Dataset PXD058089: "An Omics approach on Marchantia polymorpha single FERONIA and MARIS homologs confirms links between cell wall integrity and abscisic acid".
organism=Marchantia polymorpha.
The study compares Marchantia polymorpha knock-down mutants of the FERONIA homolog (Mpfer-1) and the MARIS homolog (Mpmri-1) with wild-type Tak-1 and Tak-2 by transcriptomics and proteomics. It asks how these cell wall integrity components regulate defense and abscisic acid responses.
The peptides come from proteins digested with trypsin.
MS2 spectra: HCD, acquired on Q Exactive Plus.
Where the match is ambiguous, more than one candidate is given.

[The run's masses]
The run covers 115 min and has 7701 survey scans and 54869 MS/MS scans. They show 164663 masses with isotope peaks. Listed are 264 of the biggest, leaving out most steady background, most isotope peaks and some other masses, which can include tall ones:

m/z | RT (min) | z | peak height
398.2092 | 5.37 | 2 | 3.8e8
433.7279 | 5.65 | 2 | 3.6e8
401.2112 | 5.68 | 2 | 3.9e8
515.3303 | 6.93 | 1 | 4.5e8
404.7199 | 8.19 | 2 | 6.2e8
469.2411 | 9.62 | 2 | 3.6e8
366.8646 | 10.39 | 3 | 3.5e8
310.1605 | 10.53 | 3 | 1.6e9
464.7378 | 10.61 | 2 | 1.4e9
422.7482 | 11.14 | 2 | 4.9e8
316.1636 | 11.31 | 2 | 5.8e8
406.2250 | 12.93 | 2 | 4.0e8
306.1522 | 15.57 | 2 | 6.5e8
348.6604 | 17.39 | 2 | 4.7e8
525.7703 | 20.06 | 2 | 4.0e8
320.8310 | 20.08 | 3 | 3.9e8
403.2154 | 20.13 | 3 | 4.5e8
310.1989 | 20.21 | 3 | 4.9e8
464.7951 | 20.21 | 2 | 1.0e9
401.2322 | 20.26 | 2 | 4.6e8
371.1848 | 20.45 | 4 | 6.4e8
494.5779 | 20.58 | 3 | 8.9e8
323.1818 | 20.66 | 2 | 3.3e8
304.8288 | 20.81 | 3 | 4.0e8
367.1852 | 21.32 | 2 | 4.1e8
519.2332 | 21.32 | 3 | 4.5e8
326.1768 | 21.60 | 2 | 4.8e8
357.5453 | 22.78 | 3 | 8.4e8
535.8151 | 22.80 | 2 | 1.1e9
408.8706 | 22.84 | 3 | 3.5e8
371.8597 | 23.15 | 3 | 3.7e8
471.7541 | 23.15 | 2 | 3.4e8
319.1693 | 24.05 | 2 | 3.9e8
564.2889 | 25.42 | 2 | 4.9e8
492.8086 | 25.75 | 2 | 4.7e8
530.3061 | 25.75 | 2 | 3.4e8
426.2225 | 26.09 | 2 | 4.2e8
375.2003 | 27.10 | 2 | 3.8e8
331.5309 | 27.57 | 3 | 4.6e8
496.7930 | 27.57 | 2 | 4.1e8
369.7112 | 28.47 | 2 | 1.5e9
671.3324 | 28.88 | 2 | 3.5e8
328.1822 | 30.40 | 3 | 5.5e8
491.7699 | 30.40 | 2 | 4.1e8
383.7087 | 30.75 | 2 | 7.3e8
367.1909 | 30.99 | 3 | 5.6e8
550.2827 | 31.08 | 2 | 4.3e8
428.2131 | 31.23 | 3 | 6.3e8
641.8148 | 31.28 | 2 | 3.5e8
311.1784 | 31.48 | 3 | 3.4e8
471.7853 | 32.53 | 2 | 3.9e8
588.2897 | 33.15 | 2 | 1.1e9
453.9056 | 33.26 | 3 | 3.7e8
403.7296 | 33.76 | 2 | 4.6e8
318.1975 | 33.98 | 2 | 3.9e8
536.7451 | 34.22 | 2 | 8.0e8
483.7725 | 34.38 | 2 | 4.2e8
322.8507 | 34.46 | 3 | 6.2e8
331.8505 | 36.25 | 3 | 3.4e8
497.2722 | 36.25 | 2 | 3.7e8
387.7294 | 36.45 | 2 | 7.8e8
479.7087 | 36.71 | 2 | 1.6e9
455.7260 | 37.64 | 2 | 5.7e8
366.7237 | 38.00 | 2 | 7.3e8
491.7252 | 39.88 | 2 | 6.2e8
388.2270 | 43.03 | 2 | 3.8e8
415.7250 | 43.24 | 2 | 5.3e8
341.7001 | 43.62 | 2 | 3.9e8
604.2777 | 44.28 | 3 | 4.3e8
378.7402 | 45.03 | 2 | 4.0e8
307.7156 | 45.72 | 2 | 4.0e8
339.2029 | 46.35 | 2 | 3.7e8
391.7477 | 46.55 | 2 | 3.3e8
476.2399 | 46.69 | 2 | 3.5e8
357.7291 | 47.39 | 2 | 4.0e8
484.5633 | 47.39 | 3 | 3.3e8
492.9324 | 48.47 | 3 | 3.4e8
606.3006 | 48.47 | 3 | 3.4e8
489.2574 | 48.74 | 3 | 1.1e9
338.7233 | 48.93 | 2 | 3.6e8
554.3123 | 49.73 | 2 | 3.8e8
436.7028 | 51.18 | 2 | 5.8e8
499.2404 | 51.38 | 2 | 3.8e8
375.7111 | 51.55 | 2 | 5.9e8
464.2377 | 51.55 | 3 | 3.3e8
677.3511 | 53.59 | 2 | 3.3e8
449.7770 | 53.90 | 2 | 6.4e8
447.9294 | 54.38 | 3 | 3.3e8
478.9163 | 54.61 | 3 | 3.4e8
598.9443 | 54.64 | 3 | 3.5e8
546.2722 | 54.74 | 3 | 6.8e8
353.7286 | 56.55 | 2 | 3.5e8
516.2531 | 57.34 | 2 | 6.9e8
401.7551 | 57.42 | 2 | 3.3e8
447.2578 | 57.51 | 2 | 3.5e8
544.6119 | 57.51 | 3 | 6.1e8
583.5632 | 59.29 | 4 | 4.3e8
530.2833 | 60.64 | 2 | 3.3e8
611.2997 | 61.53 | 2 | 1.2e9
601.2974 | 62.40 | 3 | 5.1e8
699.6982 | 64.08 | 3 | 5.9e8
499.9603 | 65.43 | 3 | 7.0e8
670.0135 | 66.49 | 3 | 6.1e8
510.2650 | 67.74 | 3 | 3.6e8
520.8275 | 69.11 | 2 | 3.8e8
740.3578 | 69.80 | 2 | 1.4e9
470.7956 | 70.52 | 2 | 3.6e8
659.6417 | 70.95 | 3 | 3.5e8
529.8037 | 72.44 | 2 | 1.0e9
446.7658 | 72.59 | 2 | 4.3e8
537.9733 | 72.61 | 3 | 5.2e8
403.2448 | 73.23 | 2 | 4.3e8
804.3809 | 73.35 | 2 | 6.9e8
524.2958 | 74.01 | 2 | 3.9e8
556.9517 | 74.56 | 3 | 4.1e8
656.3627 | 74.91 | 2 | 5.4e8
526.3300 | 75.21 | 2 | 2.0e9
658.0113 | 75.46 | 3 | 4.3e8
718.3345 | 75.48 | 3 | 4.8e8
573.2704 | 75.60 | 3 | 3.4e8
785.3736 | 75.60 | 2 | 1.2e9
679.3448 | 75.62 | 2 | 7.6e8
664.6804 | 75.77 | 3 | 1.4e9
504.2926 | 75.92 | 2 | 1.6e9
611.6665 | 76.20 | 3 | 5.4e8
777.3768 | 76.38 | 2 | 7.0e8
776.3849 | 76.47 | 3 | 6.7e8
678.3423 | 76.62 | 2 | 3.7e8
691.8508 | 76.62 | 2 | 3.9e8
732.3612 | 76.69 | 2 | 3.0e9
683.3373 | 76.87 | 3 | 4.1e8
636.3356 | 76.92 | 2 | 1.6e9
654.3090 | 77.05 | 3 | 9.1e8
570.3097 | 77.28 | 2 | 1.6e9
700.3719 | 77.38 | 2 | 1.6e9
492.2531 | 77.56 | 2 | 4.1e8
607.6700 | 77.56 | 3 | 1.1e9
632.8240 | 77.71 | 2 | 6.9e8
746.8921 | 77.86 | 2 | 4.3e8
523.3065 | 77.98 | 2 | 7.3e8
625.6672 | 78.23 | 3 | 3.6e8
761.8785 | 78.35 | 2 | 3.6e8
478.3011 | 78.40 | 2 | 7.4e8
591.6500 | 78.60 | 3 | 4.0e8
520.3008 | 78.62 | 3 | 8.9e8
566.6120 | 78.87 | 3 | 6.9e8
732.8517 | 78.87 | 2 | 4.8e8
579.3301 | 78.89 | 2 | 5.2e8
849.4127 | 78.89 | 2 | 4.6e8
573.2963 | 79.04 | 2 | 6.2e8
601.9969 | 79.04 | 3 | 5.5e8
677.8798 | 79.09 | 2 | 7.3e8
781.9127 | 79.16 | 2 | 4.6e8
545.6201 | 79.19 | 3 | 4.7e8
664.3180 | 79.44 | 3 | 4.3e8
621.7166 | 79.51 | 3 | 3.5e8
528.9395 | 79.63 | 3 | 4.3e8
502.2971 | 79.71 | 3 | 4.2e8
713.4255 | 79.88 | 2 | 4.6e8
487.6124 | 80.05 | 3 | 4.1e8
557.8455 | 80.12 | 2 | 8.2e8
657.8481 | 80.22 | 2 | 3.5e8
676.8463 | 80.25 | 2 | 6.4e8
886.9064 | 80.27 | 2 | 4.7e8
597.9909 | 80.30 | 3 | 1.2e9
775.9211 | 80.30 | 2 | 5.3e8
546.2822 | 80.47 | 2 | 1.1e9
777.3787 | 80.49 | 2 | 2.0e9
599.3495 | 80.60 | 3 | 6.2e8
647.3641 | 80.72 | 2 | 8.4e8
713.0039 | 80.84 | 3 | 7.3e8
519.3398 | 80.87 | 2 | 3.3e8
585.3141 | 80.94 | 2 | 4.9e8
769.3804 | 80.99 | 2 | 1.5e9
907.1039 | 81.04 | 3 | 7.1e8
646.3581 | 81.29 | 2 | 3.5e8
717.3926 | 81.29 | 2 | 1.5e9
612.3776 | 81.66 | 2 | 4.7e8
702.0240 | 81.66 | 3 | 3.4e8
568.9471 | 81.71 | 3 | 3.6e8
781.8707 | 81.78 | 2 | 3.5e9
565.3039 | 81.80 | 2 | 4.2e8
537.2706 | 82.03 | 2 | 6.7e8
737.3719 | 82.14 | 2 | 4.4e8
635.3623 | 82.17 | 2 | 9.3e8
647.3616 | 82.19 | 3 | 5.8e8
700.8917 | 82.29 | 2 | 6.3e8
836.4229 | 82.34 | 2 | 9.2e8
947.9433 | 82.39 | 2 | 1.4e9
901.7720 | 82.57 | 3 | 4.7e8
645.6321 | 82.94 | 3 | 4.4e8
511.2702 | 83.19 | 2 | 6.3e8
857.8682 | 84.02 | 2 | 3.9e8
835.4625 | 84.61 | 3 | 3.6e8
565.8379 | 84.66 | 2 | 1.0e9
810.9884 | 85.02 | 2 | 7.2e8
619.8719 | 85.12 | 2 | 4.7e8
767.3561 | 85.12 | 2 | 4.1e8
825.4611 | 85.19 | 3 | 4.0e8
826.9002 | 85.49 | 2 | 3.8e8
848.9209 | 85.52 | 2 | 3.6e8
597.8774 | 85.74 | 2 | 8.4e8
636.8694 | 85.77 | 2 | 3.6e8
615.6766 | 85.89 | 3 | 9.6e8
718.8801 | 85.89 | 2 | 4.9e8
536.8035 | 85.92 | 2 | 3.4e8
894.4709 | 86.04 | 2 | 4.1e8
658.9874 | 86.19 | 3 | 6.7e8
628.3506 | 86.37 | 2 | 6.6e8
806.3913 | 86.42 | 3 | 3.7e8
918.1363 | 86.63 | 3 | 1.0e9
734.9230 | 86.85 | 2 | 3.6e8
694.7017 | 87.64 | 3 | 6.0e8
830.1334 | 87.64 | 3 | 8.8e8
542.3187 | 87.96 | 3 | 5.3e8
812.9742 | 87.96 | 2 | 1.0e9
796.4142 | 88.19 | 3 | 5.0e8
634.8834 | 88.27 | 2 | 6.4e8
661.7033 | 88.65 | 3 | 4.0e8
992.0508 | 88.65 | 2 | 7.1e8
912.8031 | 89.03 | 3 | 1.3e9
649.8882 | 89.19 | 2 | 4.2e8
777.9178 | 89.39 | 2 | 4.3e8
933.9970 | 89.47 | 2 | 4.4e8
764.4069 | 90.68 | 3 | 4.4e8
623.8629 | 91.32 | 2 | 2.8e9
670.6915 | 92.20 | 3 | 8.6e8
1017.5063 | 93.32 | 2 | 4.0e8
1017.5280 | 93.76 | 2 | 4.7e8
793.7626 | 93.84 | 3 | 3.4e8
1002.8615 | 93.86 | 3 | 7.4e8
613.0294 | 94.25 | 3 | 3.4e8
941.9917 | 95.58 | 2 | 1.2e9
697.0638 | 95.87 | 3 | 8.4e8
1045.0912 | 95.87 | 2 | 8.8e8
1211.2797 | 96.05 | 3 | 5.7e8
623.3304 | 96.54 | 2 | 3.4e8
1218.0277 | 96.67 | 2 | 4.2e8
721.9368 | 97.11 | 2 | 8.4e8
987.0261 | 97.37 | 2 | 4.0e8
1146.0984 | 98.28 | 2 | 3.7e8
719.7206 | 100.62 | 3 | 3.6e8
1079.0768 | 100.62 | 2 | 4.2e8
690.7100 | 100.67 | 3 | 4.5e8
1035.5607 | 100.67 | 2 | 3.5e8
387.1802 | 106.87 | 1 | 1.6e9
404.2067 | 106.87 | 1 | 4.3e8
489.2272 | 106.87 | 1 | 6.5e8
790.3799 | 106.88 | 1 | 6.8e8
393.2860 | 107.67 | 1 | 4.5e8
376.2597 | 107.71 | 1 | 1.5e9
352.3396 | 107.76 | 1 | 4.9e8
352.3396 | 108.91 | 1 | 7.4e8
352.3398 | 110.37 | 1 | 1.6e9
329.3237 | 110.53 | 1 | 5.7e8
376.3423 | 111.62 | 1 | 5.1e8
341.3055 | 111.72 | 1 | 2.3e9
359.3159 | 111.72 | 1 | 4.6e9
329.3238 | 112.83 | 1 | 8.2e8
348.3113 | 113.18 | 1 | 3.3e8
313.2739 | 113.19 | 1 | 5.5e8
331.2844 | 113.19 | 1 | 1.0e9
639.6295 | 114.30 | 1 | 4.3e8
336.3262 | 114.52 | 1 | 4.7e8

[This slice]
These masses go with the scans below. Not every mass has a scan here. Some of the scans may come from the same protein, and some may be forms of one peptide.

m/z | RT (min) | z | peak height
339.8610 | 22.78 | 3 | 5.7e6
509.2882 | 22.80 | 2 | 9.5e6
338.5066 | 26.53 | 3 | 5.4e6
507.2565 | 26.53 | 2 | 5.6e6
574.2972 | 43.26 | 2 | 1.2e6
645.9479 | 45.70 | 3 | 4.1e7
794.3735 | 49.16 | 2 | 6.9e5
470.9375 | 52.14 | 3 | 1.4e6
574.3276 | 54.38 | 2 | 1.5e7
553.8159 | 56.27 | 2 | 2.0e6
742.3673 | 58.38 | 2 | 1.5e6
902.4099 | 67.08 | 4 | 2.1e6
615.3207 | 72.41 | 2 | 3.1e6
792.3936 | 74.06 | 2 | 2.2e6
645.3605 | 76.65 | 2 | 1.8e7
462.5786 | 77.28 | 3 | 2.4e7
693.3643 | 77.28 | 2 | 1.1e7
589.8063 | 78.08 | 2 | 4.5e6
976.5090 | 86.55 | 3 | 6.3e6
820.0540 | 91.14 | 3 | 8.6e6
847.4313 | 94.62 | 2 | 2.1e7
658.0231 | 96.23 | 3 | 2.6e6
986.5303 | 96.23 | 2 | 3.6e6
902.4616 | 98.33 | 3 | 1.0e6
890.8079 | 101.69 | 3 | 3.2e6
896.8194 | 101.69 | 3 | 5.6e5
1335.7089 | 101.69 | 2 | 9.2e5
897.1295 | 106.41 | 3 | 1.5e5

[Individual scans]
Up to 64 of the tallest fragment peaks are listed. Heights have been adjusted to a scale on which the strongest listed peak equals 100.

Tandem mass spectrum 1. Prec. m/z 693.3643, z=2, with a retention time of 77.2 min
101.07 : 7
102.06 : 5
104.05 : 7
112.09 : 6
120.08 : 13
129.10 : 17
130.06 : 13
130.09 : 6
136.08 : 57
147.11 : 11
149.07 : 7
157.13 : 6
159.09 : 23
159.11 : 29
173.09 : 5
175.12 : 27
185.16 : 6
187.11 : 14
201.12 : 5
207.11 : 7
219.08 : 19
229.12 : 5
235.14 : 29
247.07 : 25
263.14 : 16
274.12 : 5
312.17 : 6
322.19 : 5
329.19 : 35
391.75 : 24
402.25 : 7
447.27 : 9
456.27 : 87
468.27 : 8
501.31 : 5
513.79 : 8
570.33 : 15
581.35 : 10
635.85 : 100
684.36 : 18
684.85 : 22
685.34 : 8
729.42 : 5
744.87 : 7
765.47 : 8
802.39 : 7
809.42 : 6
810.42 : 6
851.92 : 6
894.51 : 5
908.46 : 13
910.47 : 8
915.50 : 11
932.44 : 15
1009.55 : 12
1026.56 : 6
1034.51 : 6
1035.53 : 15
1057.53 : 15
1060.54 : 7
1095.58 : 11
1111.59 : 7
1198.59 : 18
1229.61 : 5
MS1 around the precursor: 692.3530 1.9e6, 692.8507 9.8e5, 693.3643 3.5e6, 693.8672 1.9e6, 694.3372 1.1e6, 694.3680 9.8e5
Peak identities:
- y1 +R, 175.12
- y3 +PG, 329.19
- y7++, 391.75
- y8++ +E, 456.27
- y9 +D, 1026.56
- y9++, 513.79
- y10++ +L, 570.33
- y11++ +M, 635.85
- b2 +DM, 247.07
- b9, 1057.53
- y3-NH3, 312.17
- y4-NH3, 468.27
- y5-NH3, 581.35
- y7-NH3, 765.47
- y8-NH3, 894.51
- y8-H2O++, 447.27
- y9-NH3, 1009.55
- a2, 219.08
- precursor-NH3++, 684.85
- internal LD-CO, 201.12
- internal LD, 229.12
- imm(E), 102.06
- imm(M), 104.05
- imm(R-NH3), 112.09
Putative IDs:
#1 DMLDEALLRPGR (99%)

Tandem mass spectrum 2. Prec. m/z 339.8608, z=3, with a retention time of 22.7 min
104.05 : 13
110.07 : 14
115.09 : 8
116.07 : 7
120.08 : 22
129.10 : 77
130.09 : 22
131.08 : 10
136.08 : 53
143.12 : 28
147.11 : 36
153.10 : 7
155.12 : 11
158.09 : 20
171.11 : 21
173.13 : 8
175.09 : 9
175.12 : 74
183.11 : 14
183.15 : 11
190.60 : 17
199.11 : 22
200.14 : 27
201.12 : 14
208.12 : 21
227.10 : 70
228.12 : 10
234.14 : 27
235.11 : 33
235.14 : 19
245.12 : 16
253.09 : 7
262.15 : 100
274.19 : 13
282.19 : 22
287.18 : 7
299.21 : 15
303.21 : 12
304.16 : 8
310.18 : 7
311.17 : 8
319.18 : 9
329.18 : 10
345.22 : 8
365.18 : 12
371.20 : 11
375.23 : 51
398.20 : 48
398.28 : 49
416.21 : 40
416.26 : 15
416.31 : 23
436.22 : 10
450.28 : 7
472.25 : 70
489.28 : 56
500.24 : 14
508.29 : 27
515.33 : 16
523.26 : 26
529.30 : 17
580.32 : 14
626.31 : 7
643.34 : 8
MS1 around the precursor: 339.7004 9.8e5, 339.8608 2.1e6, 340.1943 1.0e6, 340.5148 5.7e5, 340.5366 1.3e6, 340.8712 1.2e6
Peak identities:
- y1 +R, 175.12
- y2 +S, 262.15
- y3 +I, 375.23
- y4 +N, 489.28
- b2 +KA, 200.14
- b3 +E, 329.18
- b4 +S, 416.21
- b5 +L, 529.30
- b6 +N, 643.34
- y1-NH3, 158.09
- y2-NH3, 245.12
- y4-NH3, 472.25
- b2-NH3, 183.11
- b3-H2O, 311.17
- b4-H2O, 398.20
- b6-NH3, 626.31
Putative IDs:
#1 KAESLNISR (99%)

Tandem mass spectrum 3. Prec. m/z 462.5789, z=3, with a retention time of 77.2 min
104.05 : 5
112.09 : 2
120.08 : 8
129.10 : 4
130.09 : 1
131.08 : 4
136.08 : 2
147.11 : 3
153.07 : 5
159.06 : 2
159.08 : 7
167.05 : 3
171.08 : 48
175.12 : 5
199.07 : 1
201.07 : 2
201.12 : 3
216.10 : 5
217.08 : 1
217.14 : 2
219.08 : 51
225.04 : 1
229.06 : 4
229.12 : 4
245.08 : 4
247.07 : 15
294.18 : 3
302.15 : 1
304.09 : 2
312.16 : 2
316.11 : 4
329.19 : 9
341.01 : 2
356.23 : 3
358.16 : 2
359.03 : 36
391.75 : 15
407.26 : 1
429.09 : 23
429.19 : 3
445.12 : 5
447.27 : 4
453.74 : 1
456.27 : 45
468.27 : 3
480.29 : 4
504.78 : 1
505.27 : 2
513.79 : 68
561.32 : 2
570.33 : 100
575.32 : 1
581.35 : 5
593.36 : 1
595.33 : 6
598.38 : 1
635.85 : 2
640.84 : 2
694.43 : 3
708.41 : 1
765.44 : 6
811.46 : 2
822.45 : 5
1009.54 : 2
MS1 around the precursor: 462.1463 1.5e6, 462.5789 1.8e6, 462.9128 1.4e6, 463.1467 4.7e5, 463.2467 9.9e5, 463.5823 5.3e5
The same neutral mass as scan 1, in a different charge state and at about the same time. Recurring here: scan 1's b2, y1, y3, y7++, y8++, y9++, y10++ and y11++.
Peak identities:
- y1 +R, 175.12
- y3 +PG, 329.19
- y5 +LR, 598.38
- y6++ +L, 356.23
- y7++ +A, 391.75
- y8++ +E, 456.27
- y9++ +D, 513.79
- y10++ +L, 570.33
- y11++ +M, 635.85
- b2 +DM, 247.07
- y3-NH3, 312.16
- y4-NH3, 468.27
- y5-NH3, 581.35
- y6-NH3, 694.43
- y8-H2O++, 447.27
- y9-NH3, 1009.54
- y9-H2O++, 504.78
- y9-NH3++, 505.27
- y10-H2O++, 561.32
- b2-H2O, 229.06
- a2, 219.08
- internal LD-CO, 201.12
- internal DE-CO, 217.08
- internal LD, 229.12
- internal DE, 245.08
- internal DEA, 316.11
- internal LDE, 358.16
- imm(M), 104.05
- imm(R-NH3), 112.09
Putative IDs:
#1 DMLDEALLRPGR (99%)

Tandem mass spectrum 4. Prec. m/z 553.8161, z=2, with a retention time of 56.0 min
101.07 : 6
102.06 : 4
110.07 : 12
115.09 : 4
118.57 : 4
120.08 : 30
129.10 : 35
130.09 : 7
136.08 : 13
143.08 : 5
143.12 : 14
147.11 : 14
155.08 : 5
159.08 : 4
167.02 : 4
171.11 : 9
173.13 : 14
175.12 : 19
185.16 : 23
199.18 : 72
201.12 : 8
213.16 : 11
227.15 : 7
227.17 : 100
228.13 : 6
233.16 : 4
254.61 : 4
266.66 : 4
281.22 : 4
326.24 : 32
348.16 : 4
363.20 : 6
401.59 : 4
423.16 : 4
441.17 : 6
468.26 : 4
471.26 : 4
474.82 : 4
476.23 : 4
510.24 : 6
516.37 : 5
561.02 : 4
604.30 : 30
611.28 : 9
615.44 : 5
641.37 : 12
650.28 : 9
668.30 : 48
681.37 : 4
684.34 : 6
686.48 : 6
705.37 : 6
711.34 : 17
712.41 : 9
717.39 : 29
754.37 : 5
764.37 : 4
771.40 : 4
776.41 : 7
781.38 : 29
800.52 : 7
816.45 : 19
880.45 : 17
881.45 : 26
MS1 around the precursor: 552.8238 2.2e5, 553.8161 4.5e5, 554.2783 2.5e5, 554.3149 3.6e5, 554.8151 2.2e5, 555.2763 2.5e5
Peak identities:
- y1 +R, 175.12
- y4 +TSM(+15.99), 510.24
- y5 +T, 611.28
- y6 +G, 668.30
- y7 +I, 781.38
- y8 +V, 880.45
- b2 +LL, 227.17
- b3 +V, 326.24
- y6-CH4SO, 604.30
- y7-CH4SO, 717.39
- y8-CH4SO, 816.45
- a2, 199.18
- internal IG-CO, 143.12
- internal GT, 159.08
- internal IG, 171.11
- internal LV-CO, 185.16
- internal LV, 213.16
Putative IDs:
#1 LLVIGTTSM(+15.99)R (99%)

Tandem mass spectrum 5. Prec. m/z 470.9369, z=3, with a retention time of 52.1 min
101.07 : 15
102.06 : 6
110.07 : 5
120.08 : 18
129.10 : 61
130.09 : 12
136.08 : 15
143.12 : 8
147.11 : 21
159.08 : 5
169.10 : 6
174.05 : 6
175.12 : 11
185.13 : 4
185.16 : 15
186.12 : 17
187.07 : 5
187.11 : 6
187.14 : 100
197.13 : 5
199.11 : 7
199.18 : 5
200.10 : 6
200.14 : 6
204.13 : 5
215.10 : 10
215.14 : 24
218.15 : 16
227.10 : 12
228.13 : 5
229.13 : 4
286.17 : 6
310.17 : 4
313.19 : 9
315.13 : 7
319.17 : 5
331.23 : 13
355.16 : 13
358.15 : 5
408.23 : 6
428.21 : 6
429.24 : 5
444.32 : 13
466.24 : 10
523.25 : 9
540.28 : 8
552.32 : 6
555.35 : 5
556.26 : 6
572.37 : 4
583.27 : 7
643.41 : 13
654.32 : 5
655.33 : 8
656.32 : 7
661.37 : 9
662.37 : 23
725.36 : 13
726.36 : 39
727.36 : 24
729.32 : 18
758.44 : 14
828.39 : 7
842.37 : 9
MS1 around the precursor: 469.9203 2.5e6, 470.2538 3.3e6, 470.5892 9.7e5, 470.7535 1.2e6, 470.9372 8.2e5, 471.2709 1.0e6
Peak identities:
- y1 +K, 147.11
- y2 +A, 218.15
- y3 +L, 331.23
- y4 +I, 444.32
- y5 +Q, 572.37
- y6 +A, 643.41
- y7 +D, 758.44
- b2 +GK, 186.12
- b5 +PEQ, 540.28
- y1-H2O, 129.10
- y1-NH3, 130.09
- y2-H2O, 200.14
- y5-NH3, 555.35
- b2-NH3, 169.10
- b5-NH3, 523.25
- imm(Q), 101.07
- imm(E), 102.06
Putative IDs:
#1 GKPEQLDAQILAK (99%)

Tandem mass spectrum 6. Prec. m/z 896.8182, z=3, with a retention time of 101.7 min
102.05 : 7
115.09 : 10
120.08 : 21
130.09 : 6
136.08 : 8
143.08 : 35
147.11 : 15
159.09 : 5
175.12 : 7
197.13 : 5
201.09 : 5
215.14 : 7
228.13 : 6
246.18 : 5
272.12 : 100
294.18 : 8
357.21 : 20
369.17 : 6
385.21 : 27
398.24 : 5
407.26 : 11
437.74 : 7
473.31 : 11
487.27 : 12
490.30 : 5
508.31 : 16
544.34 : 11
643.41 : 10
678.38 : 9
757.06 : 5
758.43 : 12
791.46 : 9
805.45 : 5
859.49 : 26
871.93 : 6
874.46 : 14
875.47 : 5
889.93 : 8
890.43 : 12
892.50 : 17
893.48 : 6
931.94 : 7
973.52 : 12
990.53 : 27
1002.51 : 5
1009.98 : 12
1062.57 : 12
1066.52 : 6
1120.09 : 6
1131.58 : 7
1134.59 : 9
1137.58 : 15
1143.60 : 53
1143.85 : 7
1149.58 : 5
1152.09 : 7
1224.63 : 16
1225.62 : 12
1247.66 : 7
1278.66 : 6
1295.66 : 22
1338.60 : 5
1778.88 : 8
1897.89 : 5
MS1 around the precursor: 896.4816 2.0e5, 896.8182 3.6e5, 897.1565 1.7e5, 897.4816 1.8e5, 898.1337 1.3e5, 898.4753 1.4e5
Peak identities:
- y1 +K, 147.11
- y2 +V, 246.18
- y4 +NL, 473.31
- y5 +A, 544.34
- y6 +V, 643.41
- y7 +D, 758.43
- y8 +T, 859.49
- y9 +M, 990.53
- y10 +F, 1137.58
- y11 +S, 1224.63
- y12 +A, 1295.66
- b2 +AA, 143.08
- b3 +E, 272.12
- b4 +I, 385.21
- b7 +PPV, 678.38
- b8 +L, 791.46
- b9 +T, 892.50
- b11 +P(+15.99)E, 1134.59
- y1-NH3, 130.09
- a2, 115.09
- a4, 357.21
- internal PV, 197.13
- internal AE, 201.09
- internal LT, 215.14
- internal NL, 228.13
- internal PPV, 294.18
- internal VANL, 398.24
- internal IPPV, 407.26
- internal PPVLT, 508.31
- imm(E), 102.05
- imm(F), 120.08
Putative IDs:
#1 AAEIPPVLTP(+15.99)EASVASFMTDVANLVK via the M+2 peak (90%)

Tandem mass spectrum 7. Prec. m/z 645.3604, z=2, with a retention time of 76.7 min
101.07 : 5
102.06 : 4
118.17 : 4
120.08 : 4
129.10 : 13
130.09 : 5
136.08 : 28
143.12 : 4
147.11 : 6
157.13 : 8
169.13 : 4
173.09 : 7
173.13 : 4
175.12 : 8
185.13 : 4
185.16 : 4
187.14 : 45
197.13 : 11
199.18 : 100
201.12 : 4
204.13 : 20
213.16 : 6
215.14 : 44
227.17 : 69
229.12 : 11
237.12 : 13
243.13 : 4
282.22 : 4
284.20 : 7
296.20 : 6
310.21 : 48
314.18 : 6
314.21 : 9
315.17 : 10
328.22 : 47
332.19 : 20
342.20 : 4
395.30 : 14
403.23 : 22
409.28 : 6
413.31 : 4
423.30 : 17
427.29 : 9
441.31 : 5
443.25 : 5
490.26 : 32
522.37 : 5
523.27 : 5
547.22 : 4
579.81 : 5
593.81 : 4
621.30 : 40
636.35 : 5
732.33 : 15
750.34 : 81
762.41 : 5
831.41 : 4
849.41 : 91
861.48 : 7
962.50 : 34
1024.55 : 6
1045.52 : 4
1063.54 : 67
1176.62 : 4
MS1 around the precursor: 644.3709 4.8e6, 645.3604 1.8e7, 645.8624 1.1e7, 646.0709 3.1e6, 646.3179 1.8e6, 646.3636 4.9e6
Peak identities:
- y1 +K, 147.11
- y2 +G, 204.13
- y3 +Q, 332.19
- y4 +A, 403.23
- y5 +S, 490.26
- y6 +M, 621.30
- y7 +E, 750.34
- y8 +V, 849.41
- y9 +L, 962.50
- y10 +T, 1063.54
- y11 +L, 1176.62
- b2 +LL, 227.17
- b3 +T, 328.22
- b4 +L, 441.31
- y1-H2O, 129.10
- y1-NH3, 130.09
- y3-H2O, 314.18
- y3-NH3, 315.17
- y7-H2O, 732.33
- y10-H2O++, 523.27
- y11-H2O++, 579.81
- b3-H2O, 310.21
- b4-H2O, 423.30
- b5-H2O, 522.37
- a2, 199.18
- a4, 413.31
- precursor-H2O++, 636.35
- internal LV-CO, 185.16
- internal LT-CO, 187.14
- internal LT-H2O, 197.13
- internal VE-CO, 201.12
- internal LV, 213.16
- internal LT, 215.14
- internal VE, 229.12
- internal LVE, 342.20
- internal LTLV, 427.29
- imm(Q), 101.07
- imm(E), 102.06
Putative IDs:
#1 LLTLVEMSAQGK (99%)

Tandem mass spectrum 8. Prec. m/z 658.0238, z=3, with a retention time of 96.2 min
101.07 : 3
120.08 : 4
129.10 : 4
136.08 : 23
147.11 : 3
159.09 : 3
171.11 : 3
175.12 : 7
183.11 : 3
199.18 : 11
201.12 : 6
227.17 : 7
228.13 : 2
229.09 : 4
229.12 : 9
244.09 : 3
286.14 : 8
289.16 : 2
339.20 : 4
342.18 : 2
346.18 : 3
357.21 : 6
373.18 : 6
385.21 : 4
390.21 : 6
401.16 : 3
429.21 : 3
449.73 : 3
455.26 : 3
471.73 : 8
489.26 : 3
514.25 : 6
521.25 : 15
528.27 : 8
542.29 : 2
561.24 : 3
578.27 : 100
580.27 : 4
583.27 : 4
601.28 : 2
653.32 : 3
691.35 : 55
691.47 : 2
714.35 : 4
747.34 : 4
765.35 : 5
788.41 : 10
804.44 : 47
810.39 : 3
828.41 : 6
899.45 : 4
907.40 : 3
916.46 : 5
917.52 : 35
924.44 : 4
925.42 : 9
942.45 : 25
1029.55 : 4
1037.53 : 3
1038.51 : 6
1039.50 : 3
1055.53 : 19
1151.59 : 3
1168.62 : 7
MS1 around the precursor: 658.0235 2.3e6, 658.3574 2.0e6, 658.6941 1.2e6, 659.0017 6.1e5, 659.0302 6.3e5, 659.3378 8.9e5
Peak identities:
- y1 +R, 175.12
- y2 +N, 289.16
- y3 +T, 390.21
- y4 +M, 521.25
- y5 +G, 578.27
- y6 +I, 691.35
- y6++, 346.18
- y7 +L, 804.44
- y8 +L, 917.52
- b2 +ID, 229.12
- b3 +G, 286.14
- b4 +V, 385.21
- b5 +E, 514.25
- b6 +S, 601.28
- b8 +LN, 828.41
- b9 +N, 942.45
- b10 +I, 1055.53
- b11 +L, 1168.62
- y3-NH3, 373.18
- y5-NH3, 561.24
- b6-H2O, 583.27
- b8-H2O, 810.39
- b9-H2O, 924.44
- b9-NH3, 925.42
- b10-H2O, 1037.53
- b10-NH3, 1038.51
- b11-NH3, 1151.59
- a2, 201.12
- a4, 357.21
- internal IG, 171.11
- internal IL-CO, 199.18
- internal IL, 227.17
- internal LN, 228.13
- internal NN, 229.09
- internal LNN, 342.18
- internal DGVE, 401.16
- internal SLNN, 429.21
- internal LNNI, 455.26
Putative IDs:
#1 IDGVESLNNILLIGMTNR (99%)

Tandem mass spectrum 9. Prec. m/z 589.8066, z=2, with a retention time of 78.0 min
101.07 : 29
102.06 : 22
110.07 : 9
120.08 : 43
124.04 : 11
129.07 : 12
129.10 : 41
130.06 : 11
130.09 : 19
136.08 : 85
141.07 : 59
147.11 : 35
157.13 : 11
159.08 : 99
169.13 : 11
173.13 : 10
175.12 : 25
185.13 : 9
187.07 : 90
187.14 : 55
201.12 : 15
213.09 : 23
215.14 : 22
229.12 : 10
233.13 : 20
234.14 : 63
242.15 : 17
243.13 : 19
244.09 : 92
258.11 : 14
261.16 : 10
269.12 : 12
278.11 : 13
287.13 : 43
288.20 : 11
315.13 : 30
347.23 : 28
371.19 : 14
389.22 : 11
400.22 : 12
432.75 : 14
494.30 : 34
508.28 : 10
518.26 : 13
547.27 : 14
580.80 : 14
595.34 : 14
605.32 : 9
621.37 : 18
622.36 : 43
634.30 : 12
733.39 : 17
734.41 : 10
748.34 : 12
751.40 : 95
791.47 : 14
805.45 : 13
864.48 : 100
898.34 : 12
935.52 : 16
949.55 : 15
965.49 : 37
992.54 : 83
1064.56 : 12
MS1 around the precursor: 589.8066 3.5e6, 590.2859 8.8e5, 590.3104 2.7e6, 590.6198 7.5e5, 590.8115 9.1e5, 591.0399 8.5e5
Peak identities:
- y1 +K, 147.11
- y2 +S, 234.14
- y3 +L, 347.23
- y4 +F, 494.30
- y5 +Q, 622.36
- y6 +E, 751.40
- y7 +L, 864.48
- y7++, 432.75
- y8 +A, 935.52
- y9 +G, 992.54
- b2 +GE, 187.07
- b3 +G, 244.09
- b4 +A, 315.13
- y1-H2O, 129.10
- y1-NH3, 130.09
- y5-NH3, 605.32
- y6-H2O, 733.39
- a2, 159.08
- a4, 287.13
- precursor-H2O++, 580.80
- internal GA, 129.07
- internal AL-CO, 157.13
- internal LS-CO, 173.13
- internal AL, 185.13
- internal LS, 201.12
- internal LE-CO, 215.14
- internal GAL, 242.15
- internal LE, 243.13
- internal EQ, 258.11
- internal FL, 261.16
- internal LEQ, 371.19
- internal QFL, 389.22
- internal LEQF, 518.26
- imm(Q), 101.07
- imm(E), 102.06
- imm(F), 120.08
Putative IDs:
#1 GEGALEQFLSK (99%)

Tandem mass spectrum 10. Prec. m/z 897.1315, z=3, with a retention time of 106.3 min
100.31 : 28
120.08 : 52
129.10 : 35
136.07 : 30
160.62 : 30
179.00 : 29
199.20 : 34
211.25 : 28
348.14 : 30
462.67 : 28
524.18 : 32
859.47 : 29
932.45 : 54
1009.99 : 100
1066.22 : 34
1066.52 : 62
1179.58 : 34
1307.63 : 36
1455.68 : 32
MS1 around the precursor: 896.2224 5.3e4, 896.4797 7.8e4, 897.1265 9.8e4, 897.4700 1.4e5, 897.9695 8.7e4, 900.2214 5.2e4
Peak identities: none
Putative IDs: none found

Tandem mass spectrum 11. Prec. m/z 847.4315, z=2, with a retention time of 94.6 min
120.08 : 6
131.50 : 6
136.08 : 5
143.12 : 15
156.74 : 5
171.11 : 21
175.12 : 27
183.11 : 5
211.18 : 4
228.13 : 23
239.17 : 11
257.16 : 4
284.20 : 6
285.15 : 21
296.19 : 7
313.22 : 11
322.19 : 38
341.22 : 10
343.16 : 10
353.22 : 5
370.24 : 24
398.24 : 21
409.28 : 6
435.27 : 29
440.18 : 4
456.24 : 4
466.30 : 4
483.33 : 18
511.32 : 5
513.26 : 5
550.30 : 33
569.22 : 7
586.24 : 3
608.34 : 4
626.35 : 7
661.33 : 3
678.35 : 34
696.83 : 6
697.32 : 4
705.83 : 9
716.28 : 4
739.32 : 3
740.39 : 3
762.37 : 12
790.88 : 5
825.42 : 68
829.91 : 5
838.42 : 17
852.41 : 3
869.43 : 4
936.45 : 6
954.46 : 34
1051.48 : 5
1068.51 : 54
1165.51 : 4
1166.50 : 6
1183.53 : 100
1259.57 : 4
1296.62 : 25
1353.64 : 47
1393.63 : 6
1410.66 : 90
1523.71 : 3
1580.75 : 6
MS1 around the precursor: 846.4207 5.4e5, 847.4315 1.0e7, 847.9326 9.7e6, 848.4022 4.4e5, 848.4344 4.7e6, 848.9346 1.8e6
Peak identities:
- y1 +R, 175.12
- y2 +F, 322.19
- y3 +I, 435.27
- y4 +D, 550.30
- y5 +Q, 678.35
- y6 +F, 825.42
- y7 +E, 954.46
- y8 +N, 1068.51
- y9 +D, 1183.53
- y10 +L, 1296.62
- y11 +G, 1353.64
- y12 +G, 1410.66
- y12++, 705.83
- y13++ +I, 762.37
- y14++ +G, 790.88
- b2 +LG, 171.11
- b3 +I, 284.20
- b4 +G, 341.22
- b5 +G, 398.24
- b6 +L, 511.32
- b7 +D, 626.35
- b8 +N, 740.39
- b9 +E, 869.43
- y5-NH3, 661.33
- y7-H2O, 936.45
- y8-NH3, 1051.48
- y9-NH3, 1166.50
- y12-NH3, 1393.63
- y12-H2O++, 696.83
- y12-NH3++, 697.32
- b7-H2O, 608.34
- b9-NH3, 852.41
- a2, 143.12
- a4, 313.22
- a5, 370.24
- a6, 483.33
- precursor-H2O++, 838.42
- internal GIG, 228.13
- internal GIGG, 285.15
- internal LDN, 343.16
- imm(F), 120.08
Putative IDs:
#1 LGIGGLDNEFQDIFR (99%)

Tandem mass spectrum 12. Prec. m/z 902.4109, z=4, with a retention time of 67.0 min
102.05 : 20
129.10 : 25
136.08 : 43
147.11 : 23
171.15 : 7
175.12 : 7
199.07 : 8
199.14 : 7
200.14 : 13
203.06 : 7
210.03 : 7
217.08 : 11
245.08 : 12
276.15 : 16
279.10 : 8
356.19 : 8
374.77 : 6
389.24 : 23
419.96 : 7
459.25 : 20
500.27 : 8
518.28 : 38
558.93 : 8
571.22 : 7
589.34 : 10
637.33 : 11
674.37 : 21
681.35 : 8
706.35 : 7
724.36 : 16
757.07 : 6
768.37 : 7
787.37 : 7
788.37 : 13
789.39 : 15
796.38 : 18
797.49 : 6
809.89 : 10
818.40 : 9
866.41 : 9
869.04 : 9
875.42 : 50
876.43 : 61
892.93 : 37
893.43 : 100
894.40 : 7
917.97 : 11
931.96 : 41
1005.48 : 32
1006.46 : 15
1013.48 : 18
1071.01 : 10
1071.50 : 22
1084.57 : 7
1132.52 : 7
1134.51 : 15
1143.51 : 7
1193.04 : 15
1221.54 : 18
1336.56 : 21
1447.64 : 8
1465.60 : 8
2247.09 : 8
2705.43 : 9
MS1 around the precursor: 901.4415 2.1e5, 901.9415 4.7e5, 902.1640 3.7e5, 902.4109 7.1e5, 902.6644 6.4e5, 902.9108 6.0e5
Peak identities:
- y1 +K, 147.11
- y2 +E, 276.15
- y3 +L, 389.24
- y4 +E, 518.28
- y6 +GV, 674.37
- y7 +D, 789.39
- y8 +S, 876.43
- y9 +E, 1005.48
- y10 +E, 1134.51
- y11 +S, 1221.54
- y12 +D, 1336.56
- y13 +E, 1465.60
- b2 +KA, 200.14
- b5 +NFK, 589.34
- b12++, 637.33
- b14++ +SS, 724.36
- b16++ +ST, 818.40
- b18++ +GG, 875.42
- b19++ +L, 931.96
- b20++ +Y, 1013.48
- b21++ +D, 1071.01
- b23++ +ED, 1193.04
- y1-H2O, 129.10
- y4-H2O, 500.27
- b16-NH3++, 809.89
- b18-H2O++, 866.41
- internal SE-H2O, 199.07
- internal DS, 203.06
- internal SE, 217.08
- internal DE, 245.08
- internal YD, 279.10
- imm(E), 102.05
- imm(Y), 136.08
- b21++ iso1, 1071.50
Putative IDs:
#1 KANFKPSNSEGLSSSTGGLYDEDSEESDGVELEK via the M+1 peak (99%)

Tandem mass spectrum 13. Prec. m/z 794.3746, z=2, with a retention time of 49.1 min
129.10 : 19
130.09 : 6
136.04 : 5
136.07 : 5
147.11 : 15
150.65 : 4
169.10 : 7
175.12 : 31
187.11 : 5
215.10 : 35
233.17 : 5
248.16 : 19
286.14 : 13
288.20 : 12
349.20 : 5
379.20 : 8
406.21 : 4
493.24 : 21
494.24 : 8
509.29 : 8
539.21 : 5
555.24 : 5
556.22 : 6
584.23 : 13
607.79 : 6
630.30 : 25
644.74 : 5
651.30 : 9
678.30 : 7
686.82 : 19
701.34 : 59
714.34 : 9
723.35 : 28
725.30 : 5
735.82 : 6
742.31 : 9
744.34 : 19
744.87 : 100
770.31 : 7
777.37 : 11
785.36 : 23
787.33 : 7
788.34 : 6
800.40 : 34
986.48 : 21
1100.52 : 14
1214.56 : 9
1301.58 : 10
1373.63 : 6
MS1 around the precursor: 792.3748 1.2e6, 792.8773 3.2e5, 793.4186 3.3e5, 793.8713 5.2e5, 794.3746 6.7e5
Peak identities: none
Putative IDs: no confident match

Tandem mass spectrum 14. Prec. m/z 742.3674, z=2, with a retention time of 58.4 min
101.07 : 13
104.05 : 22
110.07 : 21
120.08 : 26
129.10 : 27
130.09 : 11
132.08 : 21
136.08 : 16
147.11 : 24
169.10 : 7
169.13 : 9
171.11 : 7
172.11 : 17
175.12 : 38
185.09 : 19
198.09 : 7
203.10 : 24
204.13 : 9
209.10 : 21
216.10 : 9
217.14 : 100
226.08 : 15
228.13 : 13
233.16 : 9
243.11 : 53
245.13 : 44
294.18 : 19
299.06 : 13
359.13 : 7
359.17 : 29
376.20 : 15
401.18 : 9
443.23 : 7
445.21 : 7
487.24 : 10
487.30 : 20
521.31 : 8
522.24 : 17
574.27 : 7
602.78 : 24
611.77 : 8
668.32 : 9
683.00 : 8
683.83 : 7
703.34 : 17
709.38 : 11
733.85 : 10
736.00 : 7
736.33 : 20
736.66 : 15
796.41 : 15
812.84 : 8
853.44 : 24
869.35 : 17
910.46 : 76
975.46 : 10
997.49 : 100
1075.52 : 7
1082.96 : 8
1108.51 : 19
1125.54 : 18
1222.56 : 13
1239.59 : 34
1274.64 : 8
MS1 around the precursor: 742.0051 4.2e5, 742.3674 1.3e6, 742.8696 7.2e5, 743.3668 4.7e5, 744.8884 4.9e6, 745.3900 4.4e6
Peak identities:
- y1 +K, 147.11
- y2 +F, 294.18
- y4 +NL, 521.31
- y6 +ST, 709.38
- y7 +S, 796.41
- y8 +G, 853.44
- y9 +G, 910.46
- y10 +S, 997.49
- y11 +Q, 1125.54
- y12 +N, 1239.59
- b2 +ML, 245.13
- b3 +N, 359.17
- b4 +Q, 487.24
- b5 +S, 574.27
- y1-H2O, 129.10
- y1-NH3, 130.09
- y11-NH3, 1108.51
- y12-NH3, 1222.56
- y13-NH3++, 668.32
- a2, 217.14
- precursor-NH3++, 733.85
- internal QS-H2O, 198.09
- internal QS, 216.10
- internal LN, 228.13
- internal NQ, 243.11
- imm(Q), 101.07
- imm(M), 104.05
- imm(F), 120.08
Putative IDs:
#1 MLNQSGGSSTNLFK (99%)

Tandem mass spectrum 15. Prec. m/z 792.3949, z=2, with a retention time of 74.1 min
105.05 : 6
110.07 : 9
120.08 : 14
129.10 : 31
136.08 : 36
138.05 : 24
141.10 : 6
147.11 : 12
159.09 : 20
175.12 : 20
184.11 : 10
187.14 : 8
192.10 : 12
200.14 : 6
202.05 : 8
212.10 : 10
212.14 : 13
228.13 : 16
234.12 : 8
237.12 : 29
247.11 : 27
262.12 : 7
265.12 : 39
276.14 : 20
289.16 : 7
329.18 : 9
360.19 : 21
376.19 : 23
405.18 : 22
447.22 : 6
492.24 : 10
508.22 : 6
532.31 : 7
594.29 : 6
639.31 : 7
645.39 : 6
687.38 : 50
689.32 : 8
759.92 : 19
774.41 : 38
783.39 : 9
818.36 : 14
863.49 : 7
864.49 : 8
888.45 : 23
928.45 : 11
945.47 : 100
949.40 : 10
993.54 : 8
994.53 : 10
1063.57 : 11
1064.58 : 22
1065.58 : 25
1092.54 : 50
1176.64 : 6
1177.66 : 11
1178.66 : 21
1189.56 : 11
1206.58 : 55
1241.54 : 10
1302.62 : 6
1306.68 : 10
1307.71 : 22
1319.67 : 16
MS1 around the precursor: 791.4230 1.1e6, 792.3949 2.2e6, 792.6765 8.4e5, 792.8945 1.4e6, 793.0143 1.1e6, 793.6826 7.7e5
Peak identities:
- y1 +R, 175.12
- y2 +N, 289.16
- y3 +S, 376.19
- y6 +PTL, 687.38
- y7 +S, 774.41
- y8 +N, 888.45
- y9 +G, 945.47
- y10 +F, 1092.54
- y11 +N, 1206.58
- y12 +I, 1319.67
- b2 +YT, 265.12
- b4 +IN, 492.24
- b5 +F, 639.31
- y9-NH3, 928.45
- y11-NH3, 1189.56
- b2-H2O, 247.11
- b3-H2O, 360.19
- a2, 237.12
- internal IN-CO, 200.14
- internal IN, 228.13
- internal NF-CO, 234.12
- internal NF, 262.12
- internal TIN, 329.18
- imm(F), 120.08
- imm(Y), 136.08
Putative IDs:
#1 YTINFGNSPTLSNR (99%)
Probable second peptide in the scan: M(+15.99)KEIAEAFLGNTIK (2+, m/z 790.92): y1 147.11, b2 276.14, b3 405.18, y5 532.31, y6 645.39, y8 863.49, y10 1063.57

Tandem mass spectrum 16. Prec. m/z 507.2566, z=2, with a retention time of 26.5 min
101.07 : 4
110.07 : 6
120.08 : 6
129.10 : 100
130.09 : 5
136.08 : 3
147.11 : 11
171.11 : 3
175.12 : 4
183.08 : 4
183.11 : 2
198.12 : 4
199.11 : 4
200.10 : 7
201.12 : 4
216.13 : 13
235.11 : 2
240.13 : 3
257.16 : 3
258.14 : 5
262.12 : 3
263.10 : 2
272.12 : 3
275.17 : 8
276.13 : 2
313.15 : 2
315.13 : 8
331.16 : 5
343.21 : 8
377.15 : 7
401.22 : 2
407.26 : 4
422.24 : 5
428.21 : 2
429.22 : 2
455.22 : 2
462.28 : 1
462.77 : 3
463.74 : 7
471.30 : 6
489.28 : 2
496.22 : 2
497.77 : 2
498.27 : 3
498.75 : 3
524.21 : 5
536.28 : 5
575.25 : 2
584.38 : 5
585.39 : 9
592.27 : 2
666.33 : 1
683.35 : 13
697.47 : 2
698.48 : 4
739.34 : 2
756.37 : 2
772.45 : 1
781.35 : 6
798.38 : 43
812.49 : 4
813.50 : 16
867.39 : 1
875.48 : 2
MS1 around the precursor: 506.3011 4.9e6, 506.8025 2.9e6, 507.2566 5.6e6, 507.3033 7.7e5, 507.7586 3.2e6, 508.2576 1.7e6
Peak identities:
- y1 +K, 147.11
- y2 +Q, 275.17
- y3 +F, 422.24
- y4 +N, 536.28
- y5 +F, 683.35
- y6 +D, 798.38
- y7++ +K, 463.74
- b2 +SK, 216.13
- b3 +D, 331.16
- b5 +FN, 592.27
- b6 +F, 739.34
- b7 +Q, 867.39
- y1-H2O, 129.10
- y1-NH3, 130.09
- y2-H2O, 257.16
- y2-NH3, 258.14
- y5-NH3, 666.33
- y6-NH3, 781.35
- y7-NH3++, 455.22
- b2-H2O, 198.12
- b2-NH3, 199.11
- b3-H2O, 313.15
- b5-NH3, 575.25
- precursor-NH3++, 498.75
- internal DFN, 377.15
- internal DFNF, 524.21
- imm(Q), 101.07
- imm(F), 120.08
Putative IDs:
#1 SKDFNFQK (99%)
Probable second peptide in the scan: AQDILKPAR (2+, m/z 506.30): y1 175.12, b2 200.10, b3 315.13, y3 343.21, b4 428.21, y4 471.30, y5 584.38, y6 697.47, y7 812.49

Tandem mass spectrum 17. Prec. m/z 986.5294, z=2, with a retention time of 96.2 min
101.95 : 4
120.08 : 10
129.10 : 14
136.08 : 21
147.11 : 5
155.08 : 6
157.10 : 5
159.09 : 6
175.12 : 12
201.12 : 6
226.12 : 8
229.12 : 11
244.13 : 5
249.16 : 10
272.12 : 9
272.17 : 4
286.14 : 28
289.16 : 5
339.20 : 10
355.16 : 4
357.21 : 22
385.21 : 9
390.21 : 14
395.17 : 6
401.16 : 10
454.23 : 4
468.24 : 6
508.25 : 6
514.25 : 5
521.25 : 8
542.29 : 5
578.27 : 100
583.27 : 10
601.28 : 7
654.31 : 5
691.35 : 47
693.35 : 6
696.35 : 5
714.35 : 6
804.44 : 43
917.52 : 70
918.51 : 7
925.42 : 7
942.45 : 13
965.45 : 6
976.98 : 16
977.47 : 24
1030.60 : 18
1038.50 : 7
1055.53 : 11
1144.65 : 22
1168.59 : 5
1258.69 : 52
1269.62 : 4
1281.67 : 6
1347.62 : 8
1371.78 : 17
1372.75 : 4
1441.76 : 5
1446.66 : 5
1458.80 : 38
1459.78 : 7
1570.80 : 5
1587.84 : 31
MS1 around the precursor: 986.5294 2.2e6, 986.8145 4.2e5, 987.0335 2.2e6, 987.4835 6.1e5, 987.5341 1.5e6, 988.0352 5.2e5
Same neutral mass as scan 8, at another charge and at about the same time. Shared peaks include scan 8's y1, y2, y3, y4, y5, y6, y7 and y8.
Peak identities:
- y1 +R, 175.12
- y2 +N, 289.16
- y3 +T, 390.21
- y4 +M, 521.25
- y5 +G, 578.27
- y6 +I, 691.35
- y7 +L, 804.44
- y8 +L, 917.52
- y9 +I, 1030.60
- y10 +N, 1144.65
- y11 +N, 1258.69
- y12 +L, 1371.78
- y13 +S, 1458.80
- y14 +E, 1587.84
- b2 +ID, 229.12
- b3 +G, 286.14
- b4 +V, 385.21
- b5 +E, 514.25
- b6 +S, 601.28
- b7 +L, 714.35
- b9 +NN, 942.45
- b10 +I, 1055.53
- b6-H2O, 583.27
- b7-H2O, 696.35
- b9-NH3, 925.42
- b10-NH3, 1038.50
- a2, 201.12
- a4, 357.21
- internal GV-CO, 129.10
- internal GV, 157.10
- internal DGV, 272.12
- internal DGVE, 401.16
Putative IDs:
#1 IDGVESLNNILLIGMTNR (99%)

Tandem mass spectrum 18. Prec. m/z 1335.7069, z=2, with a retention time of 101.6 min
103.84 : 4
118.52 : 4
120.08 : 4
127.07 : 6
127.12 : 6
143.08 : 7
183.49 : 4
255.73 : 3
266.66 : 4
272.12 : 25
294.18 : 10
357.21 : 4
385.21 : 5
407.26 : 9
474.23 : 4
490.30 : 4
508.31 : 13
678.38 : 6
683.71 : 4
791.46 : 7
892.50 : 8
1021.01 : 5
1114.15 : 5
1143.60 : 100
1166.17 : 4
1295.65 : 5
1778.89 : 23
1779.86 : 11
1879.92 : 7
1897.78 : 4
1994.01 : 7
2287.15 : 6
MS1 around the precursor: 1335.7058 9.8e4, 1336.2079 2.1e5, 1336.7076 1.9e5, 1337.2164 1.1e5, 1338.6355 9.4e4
Peak identities:
- y12, 1295.65
- y17, 1778.89
- y18 +T, 1879.92
- y22++, 1143.60
- b2 +AA, 143.08
- b3 +E, 272.12
- b4 +I, 385.21
- b7 +PPV, 678.38
- b8 +L, 791.46
- b9 +T, 892.50
- a4, 357.21
- internal PPV, 294.18
- internal IPPV, 407.26
- internal PPVLT, 508.31
- imm(F), 120.08
Putative IDs:
#1 AAEIPPVLTPEASVASFMTDVANLVK (90%)

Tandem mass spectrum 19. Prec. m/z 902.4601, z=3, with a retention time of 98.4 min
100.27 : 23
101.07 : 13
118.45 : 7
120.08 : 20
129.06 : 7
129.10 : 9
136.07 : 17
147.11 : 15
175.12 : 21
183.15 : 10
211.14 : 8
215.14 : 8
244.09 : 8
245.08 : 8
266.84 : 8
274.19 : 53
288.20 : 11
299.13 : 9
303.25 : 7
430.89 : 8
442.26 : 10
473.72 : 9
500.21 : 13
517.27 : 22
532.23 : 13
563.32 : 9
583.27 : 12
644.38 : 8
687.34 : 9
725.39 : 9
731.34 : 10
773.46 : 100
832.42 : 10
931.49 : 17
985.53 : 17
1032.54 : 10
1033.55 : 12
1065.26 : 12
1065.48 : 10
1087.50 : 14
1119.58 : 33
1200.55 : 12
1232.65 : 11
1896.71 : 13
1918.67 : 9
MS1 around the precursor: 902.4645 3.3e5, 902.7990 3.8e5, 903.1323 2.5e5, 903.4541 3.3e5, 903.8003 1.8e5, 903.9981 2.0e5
Peak identities:
- y1 +R, 175.12
- y2 +I, 288.20
- y4 +FQ, 563.32
- y6 +PI, 773.46
- y8 +MQ, 1032.54
- y9 +S, 1119.58
- b5, 532.23
- b3-H2O, 299.13
- imm(Q), 101.07
- imm(F), 120.08
- y8 iso1, 1033.55
Putative IDs:
#1 STQTNPTSMPDSLLLSMQPIFQIR (90%)

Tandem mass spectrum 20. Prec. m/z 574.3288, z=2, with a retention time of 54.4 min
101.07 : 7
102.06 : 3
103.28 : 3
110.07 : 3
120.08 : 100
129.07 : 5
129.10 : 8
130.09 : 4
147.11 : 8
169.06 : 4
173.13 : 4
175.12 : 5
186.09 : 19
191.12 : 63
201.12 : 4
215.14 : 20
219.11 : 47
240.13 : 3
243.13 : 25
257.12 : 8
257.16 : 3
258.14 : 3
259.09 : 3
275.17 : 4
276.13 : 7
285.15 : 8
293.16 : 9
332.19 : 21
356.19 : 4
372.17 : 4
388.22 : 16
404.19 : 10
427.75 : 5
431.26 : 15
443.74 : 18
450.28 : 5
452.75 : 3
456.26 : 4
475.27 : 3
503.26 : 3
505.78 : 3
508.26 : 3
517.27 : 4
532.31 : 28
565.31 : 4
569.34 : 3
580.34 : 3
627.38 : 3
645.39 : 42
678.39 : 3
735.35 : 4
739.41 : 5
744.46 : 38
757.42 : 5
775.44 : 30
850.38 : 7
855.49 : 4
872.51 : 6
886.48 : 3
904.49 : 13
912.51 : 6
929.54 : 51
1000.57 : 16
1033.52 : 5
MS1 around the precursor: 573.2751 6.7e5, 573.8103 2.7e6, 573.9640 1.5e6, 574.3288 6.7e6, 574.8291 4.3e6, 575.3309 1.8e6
Peak identities:
- y1 +K, 147.11
- y2 +Q, 275.17
- y3 +G, 332.19
- y4 +V, 431.26
- y5 +T, 532.31
- y6 +L, 645.39
- y7 +V, 744.46
- y8 +Q, 872.51
- y9 +G, 929.54
- y10 +A, 1000.57
- b2 +FA, 219.11
- b3 +G, 276.13
- b4 +Q, 404.19
- b5 +V, 503.26
- y1-H2O, 129.10
- y1-NH3, 130.09
- y2-H2O, 257.16
- y2-NH3, 258.14
- y6-H2O, 627.38
- y8-H2O++, 427.75
- y9-NH3, 912.51
- a2, 191.12
- a5, 475.27
- internal AG, 129.07
- internal TV-CO, 173.13
- internal GQ, 186.09
- internal TV, 201.12
- internal LT, 215.14
- internal AGQ, 257.12
- internal GQV, 285.15
- internal AGQV, 356.19
- imm(Q), 101.07
- imm(F), 120.08
Putative IDs:
#1 FAGQVLTVGQK (99%)

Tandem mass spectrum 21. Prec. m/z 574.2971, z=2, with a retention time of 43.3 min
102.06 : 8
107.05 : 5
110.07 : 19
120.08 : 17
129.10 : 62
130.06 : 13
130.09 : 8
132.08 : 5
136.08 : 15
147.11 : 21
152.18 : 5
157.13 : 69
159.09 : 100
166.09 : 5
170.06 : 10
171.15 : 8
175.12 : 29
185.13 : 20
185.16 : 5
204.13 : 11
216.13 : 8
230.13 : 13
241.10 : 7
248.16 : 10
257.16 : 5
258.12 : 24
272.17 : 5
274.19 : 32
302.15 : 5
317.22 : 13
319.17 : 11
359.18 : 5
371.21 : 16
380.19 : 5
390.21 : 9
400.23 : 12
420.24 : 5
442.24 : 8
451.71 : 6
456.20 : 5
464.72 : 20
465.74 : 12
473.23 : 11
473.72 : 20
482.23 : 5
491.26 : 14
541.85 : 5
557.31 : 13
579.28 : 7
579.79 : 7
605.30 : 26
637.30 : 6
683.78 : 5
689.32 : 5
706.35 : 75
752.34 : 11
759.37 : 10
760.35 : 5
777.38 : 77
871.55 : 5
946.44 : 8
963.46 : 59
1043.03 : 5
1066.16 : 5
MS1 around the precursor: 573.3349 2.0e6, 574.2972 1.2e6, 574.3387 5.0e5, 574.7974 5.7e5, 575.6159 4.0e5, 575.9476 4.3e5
Peak identities:
- y1 +R, 175.12
- y3 +GS, 319.17
- y4 +A, 390.21
- y5 +T, 491.26
- y6 +N, 605.30
- y7 +T, 706.35
- y8 +A, 777.38
- y9 +W, 963.46
- y9++, 482.23
- b2 +AI, 185.13
- b3 +W, 371.21
- b4 +A, 442.24
- y7-NH3, 689.32
- y8-H2O, 759.37
- y8-NH3, 760.35
- y8-H2O++, 380.19
- y9-NH3, 946.44
- y9-H2O++, 473.23
- y9-NH3++, 473.72
- a2, 157.13
- internal WA-CO, 230.13
- internal WA, 258.12
- imm(W), 159.09
Putative IDs:
#1 AIWATNTAGSR (99%)

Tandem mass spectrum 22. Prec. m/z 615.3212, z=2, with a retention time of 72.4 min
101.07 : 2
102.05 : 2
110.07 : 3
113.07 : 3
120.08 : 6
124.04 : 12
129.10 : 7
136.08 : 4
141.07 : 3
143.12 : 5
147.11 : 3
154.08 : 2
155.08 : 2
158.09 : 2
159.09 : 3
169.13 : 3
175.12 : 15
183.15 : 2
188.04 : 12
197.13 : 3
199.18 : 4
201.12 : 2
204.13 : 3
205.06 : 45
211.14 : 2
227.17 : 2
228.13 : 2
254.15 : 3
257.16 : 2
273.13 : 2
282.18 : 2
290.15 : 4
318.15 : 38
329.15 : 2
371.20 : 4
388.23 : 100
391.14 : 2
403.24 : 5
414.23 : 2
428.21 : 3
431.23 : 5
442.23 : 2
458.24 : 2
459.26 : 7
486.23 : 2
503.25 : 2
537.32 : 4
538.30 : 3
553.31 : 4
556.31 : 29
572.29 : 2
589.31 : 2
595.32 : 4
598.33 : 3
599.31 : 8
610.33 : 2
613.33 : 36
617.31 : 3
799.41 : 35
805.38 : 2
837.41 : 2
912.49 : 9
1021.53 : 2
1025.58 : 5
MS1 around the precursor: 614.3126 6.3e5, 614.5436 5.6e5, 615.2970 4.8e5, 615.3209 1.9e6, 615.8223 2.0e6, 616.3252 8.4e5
Peak identities:
- y1 +K, 147.11
- y2 +G, 204.13
- y5 +PGT, 459.26
- y6 +P, 556.31
- y7 +G, 613.33
- y8 +W, 799.41
- y9 +L, 912.49
- y10 +L, 1025.58
- b2 +GM(+15.99), 205.06
- b3 +L, 318.15
- b4 +L, 431.23
- b5 +W, 617.31
- y1-H2O, 129.10
- y5-NH3, 442.23
- y6-H2O, 538.30
- y7-H2O, 595.32
- b2-CH4SO, 141.07
- b3-CH4SO, 254.15
- b5-CH4SO, 553.31
- b6-CH4SO, 610.33
- a3, 290.15
- a4, 403.24
- a5, 589.31
- internal GP, 155.08
- internal LL-CO, 199.18
- internal LL, 227.17
- imm(W), 159.09
Putative IDs:
#1 GM(+15.99)LLWGPPGTGK (99%)

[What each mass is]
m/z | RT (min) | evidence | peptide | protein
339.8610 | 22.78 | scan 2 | KAESLNISR | Clp ATPase C-terminal domain-containing protein (A0A176WK80)
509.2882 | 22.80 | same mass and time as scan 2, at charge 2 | KAESLNISR | Clp ATPase C-terminal domain-containing protein (A0A176WK80)
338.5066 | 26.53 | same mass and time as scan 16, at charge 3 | SKDFNFQK | Vesicle-fusing ATPase (A0AAF6BM07)
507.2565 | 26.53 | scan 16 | SKDFNFQK | Vesicle-fusing ATPase (A0AAF6BM07)
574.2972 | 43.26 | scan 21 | AIWATNTAGSR | Bulb-type lectin domain-containing protein (A0AAF6BZ20)
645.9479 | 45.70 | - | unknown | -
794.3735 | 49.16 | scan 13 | unknown | -
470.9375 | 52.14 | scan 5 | GKPEQLDAQILAK | Vesicle-fusing ATPase (A0AAF6BM07)
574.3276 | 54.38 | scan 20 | FAGQVLTVGQK | Vesicle-fusing ATPase (A0AAF6BM07)
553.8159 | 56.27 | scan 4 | LLVIGTTSM(+15.99)R | Vesicle-fusing ATPase (A0AAF6BM07)
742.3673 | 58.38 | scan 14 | MLNQSGGSSTNLFK | Vesicle-fusing ATPase (A0AAF6BM07)
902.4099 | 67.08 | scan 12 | KANFKPSNSEGLSSSTGGLYDEDSEESDGVELEK via the M+1 peak | Clp ATPase C-terminal domain-containing protein (A0A176WK80)
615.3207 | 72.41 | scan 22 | GM(+15.99)LLWGPPGTGK | Vesicle-fusing ATPase (A0AAF6BM07)
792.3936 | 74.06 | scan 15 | YTINFGNSPTLSNR | Bulb-type lectin domain-containing protein (A0AAF6BZ20)
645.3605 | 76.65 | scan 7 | LLTLVEMSAQGK | Vesicle-fusing ATPase (A0AAF6BM07)
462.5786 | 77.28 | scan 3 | DMLDEALLRPGR | Vesicle-fusing ATPase (A0AAF6BM07)
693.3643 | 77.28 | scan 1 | DMLDEALLRPGR | Vesicle-fusing ATPase (A0AAF6BM07)
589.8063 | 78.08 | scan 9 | GEGALEQFLSK | Clp ATPase C-terminal domain-containing protein (A0A176WK80)
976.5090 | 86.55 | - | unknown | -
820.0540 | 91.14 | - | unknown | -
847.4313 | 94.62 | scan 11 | LGIGGLDNEFQDIFR | Vesicle-fusing ATPase (A0AAF6BM07)
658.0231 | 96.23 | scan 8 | IDGVESLNNILLIGMTNR | Vesicle-fusing ATPase (A0AAF6BM07)
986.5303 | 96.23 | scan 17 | IDGVESLNNILLIGMTNR | Vesicle-fusing ATPase (A0AAF6BM07)
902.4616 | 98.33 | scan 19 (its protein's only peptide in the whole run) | STQTNPTSMPDSLLLSMQPIFQIR | Sulfotransferase (A0AAF6BVC9) (rests on one peptide)
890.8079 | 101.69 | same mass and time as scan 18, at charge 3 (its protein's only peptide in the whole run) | AAEIPPVLTPEASVASFMTDVANLVK | Biotin carboxyl carrier protein of acetyl-CoA carboxylase (A0A176VKB0) (rests on one peptide)
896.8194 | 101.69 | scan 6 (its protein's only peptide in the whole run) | AAEIPPVLTP(+15.99)EASVASFMTDVANLVK via the M+2 peak | Biotin carboxyl carrier protein of acetyl-CoA carboxylase (A0A176VKB0) (rests on one peptide)
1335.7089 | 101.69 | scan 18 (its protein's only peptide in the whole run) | AAEIPPVLTPEASVASFMTDVANLVK | Biotin carboxyl carrier protein of acetyl-CoA carboxylase (A0A176VKB0) (rests on one peptide)
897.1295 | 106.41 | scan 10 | unknown | -

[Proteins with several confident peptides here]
- Scans 1, 3, 4, 5, 7, 8, 11, 14, 16, 17, 20 and 22: 10 peptides of Vesicle-fusing ATPase (Mp_6g00330, A0AAF6BM07). These scans cover residues 144-156, 162-172, 223-259, 282-293, 385-402, 404-415, 664-673 and 730-741 of its 770 residues.
- Scans 2, 9 and 12: 3 peptides of Clp ATPase C-terminal domain-containing protein (AXG93_1200s1360, A0A176WK80). These scans cover residues 279-312, 392-400 and 663-673 of its 706 residues.
- Scans 15 and 21: 2 peptides of Bulb-type lectin domain-containing protein (Mp_7g13130, A0AAF6BZ20). These scans cover residues 311-324 and 653-663 of its 898 residues.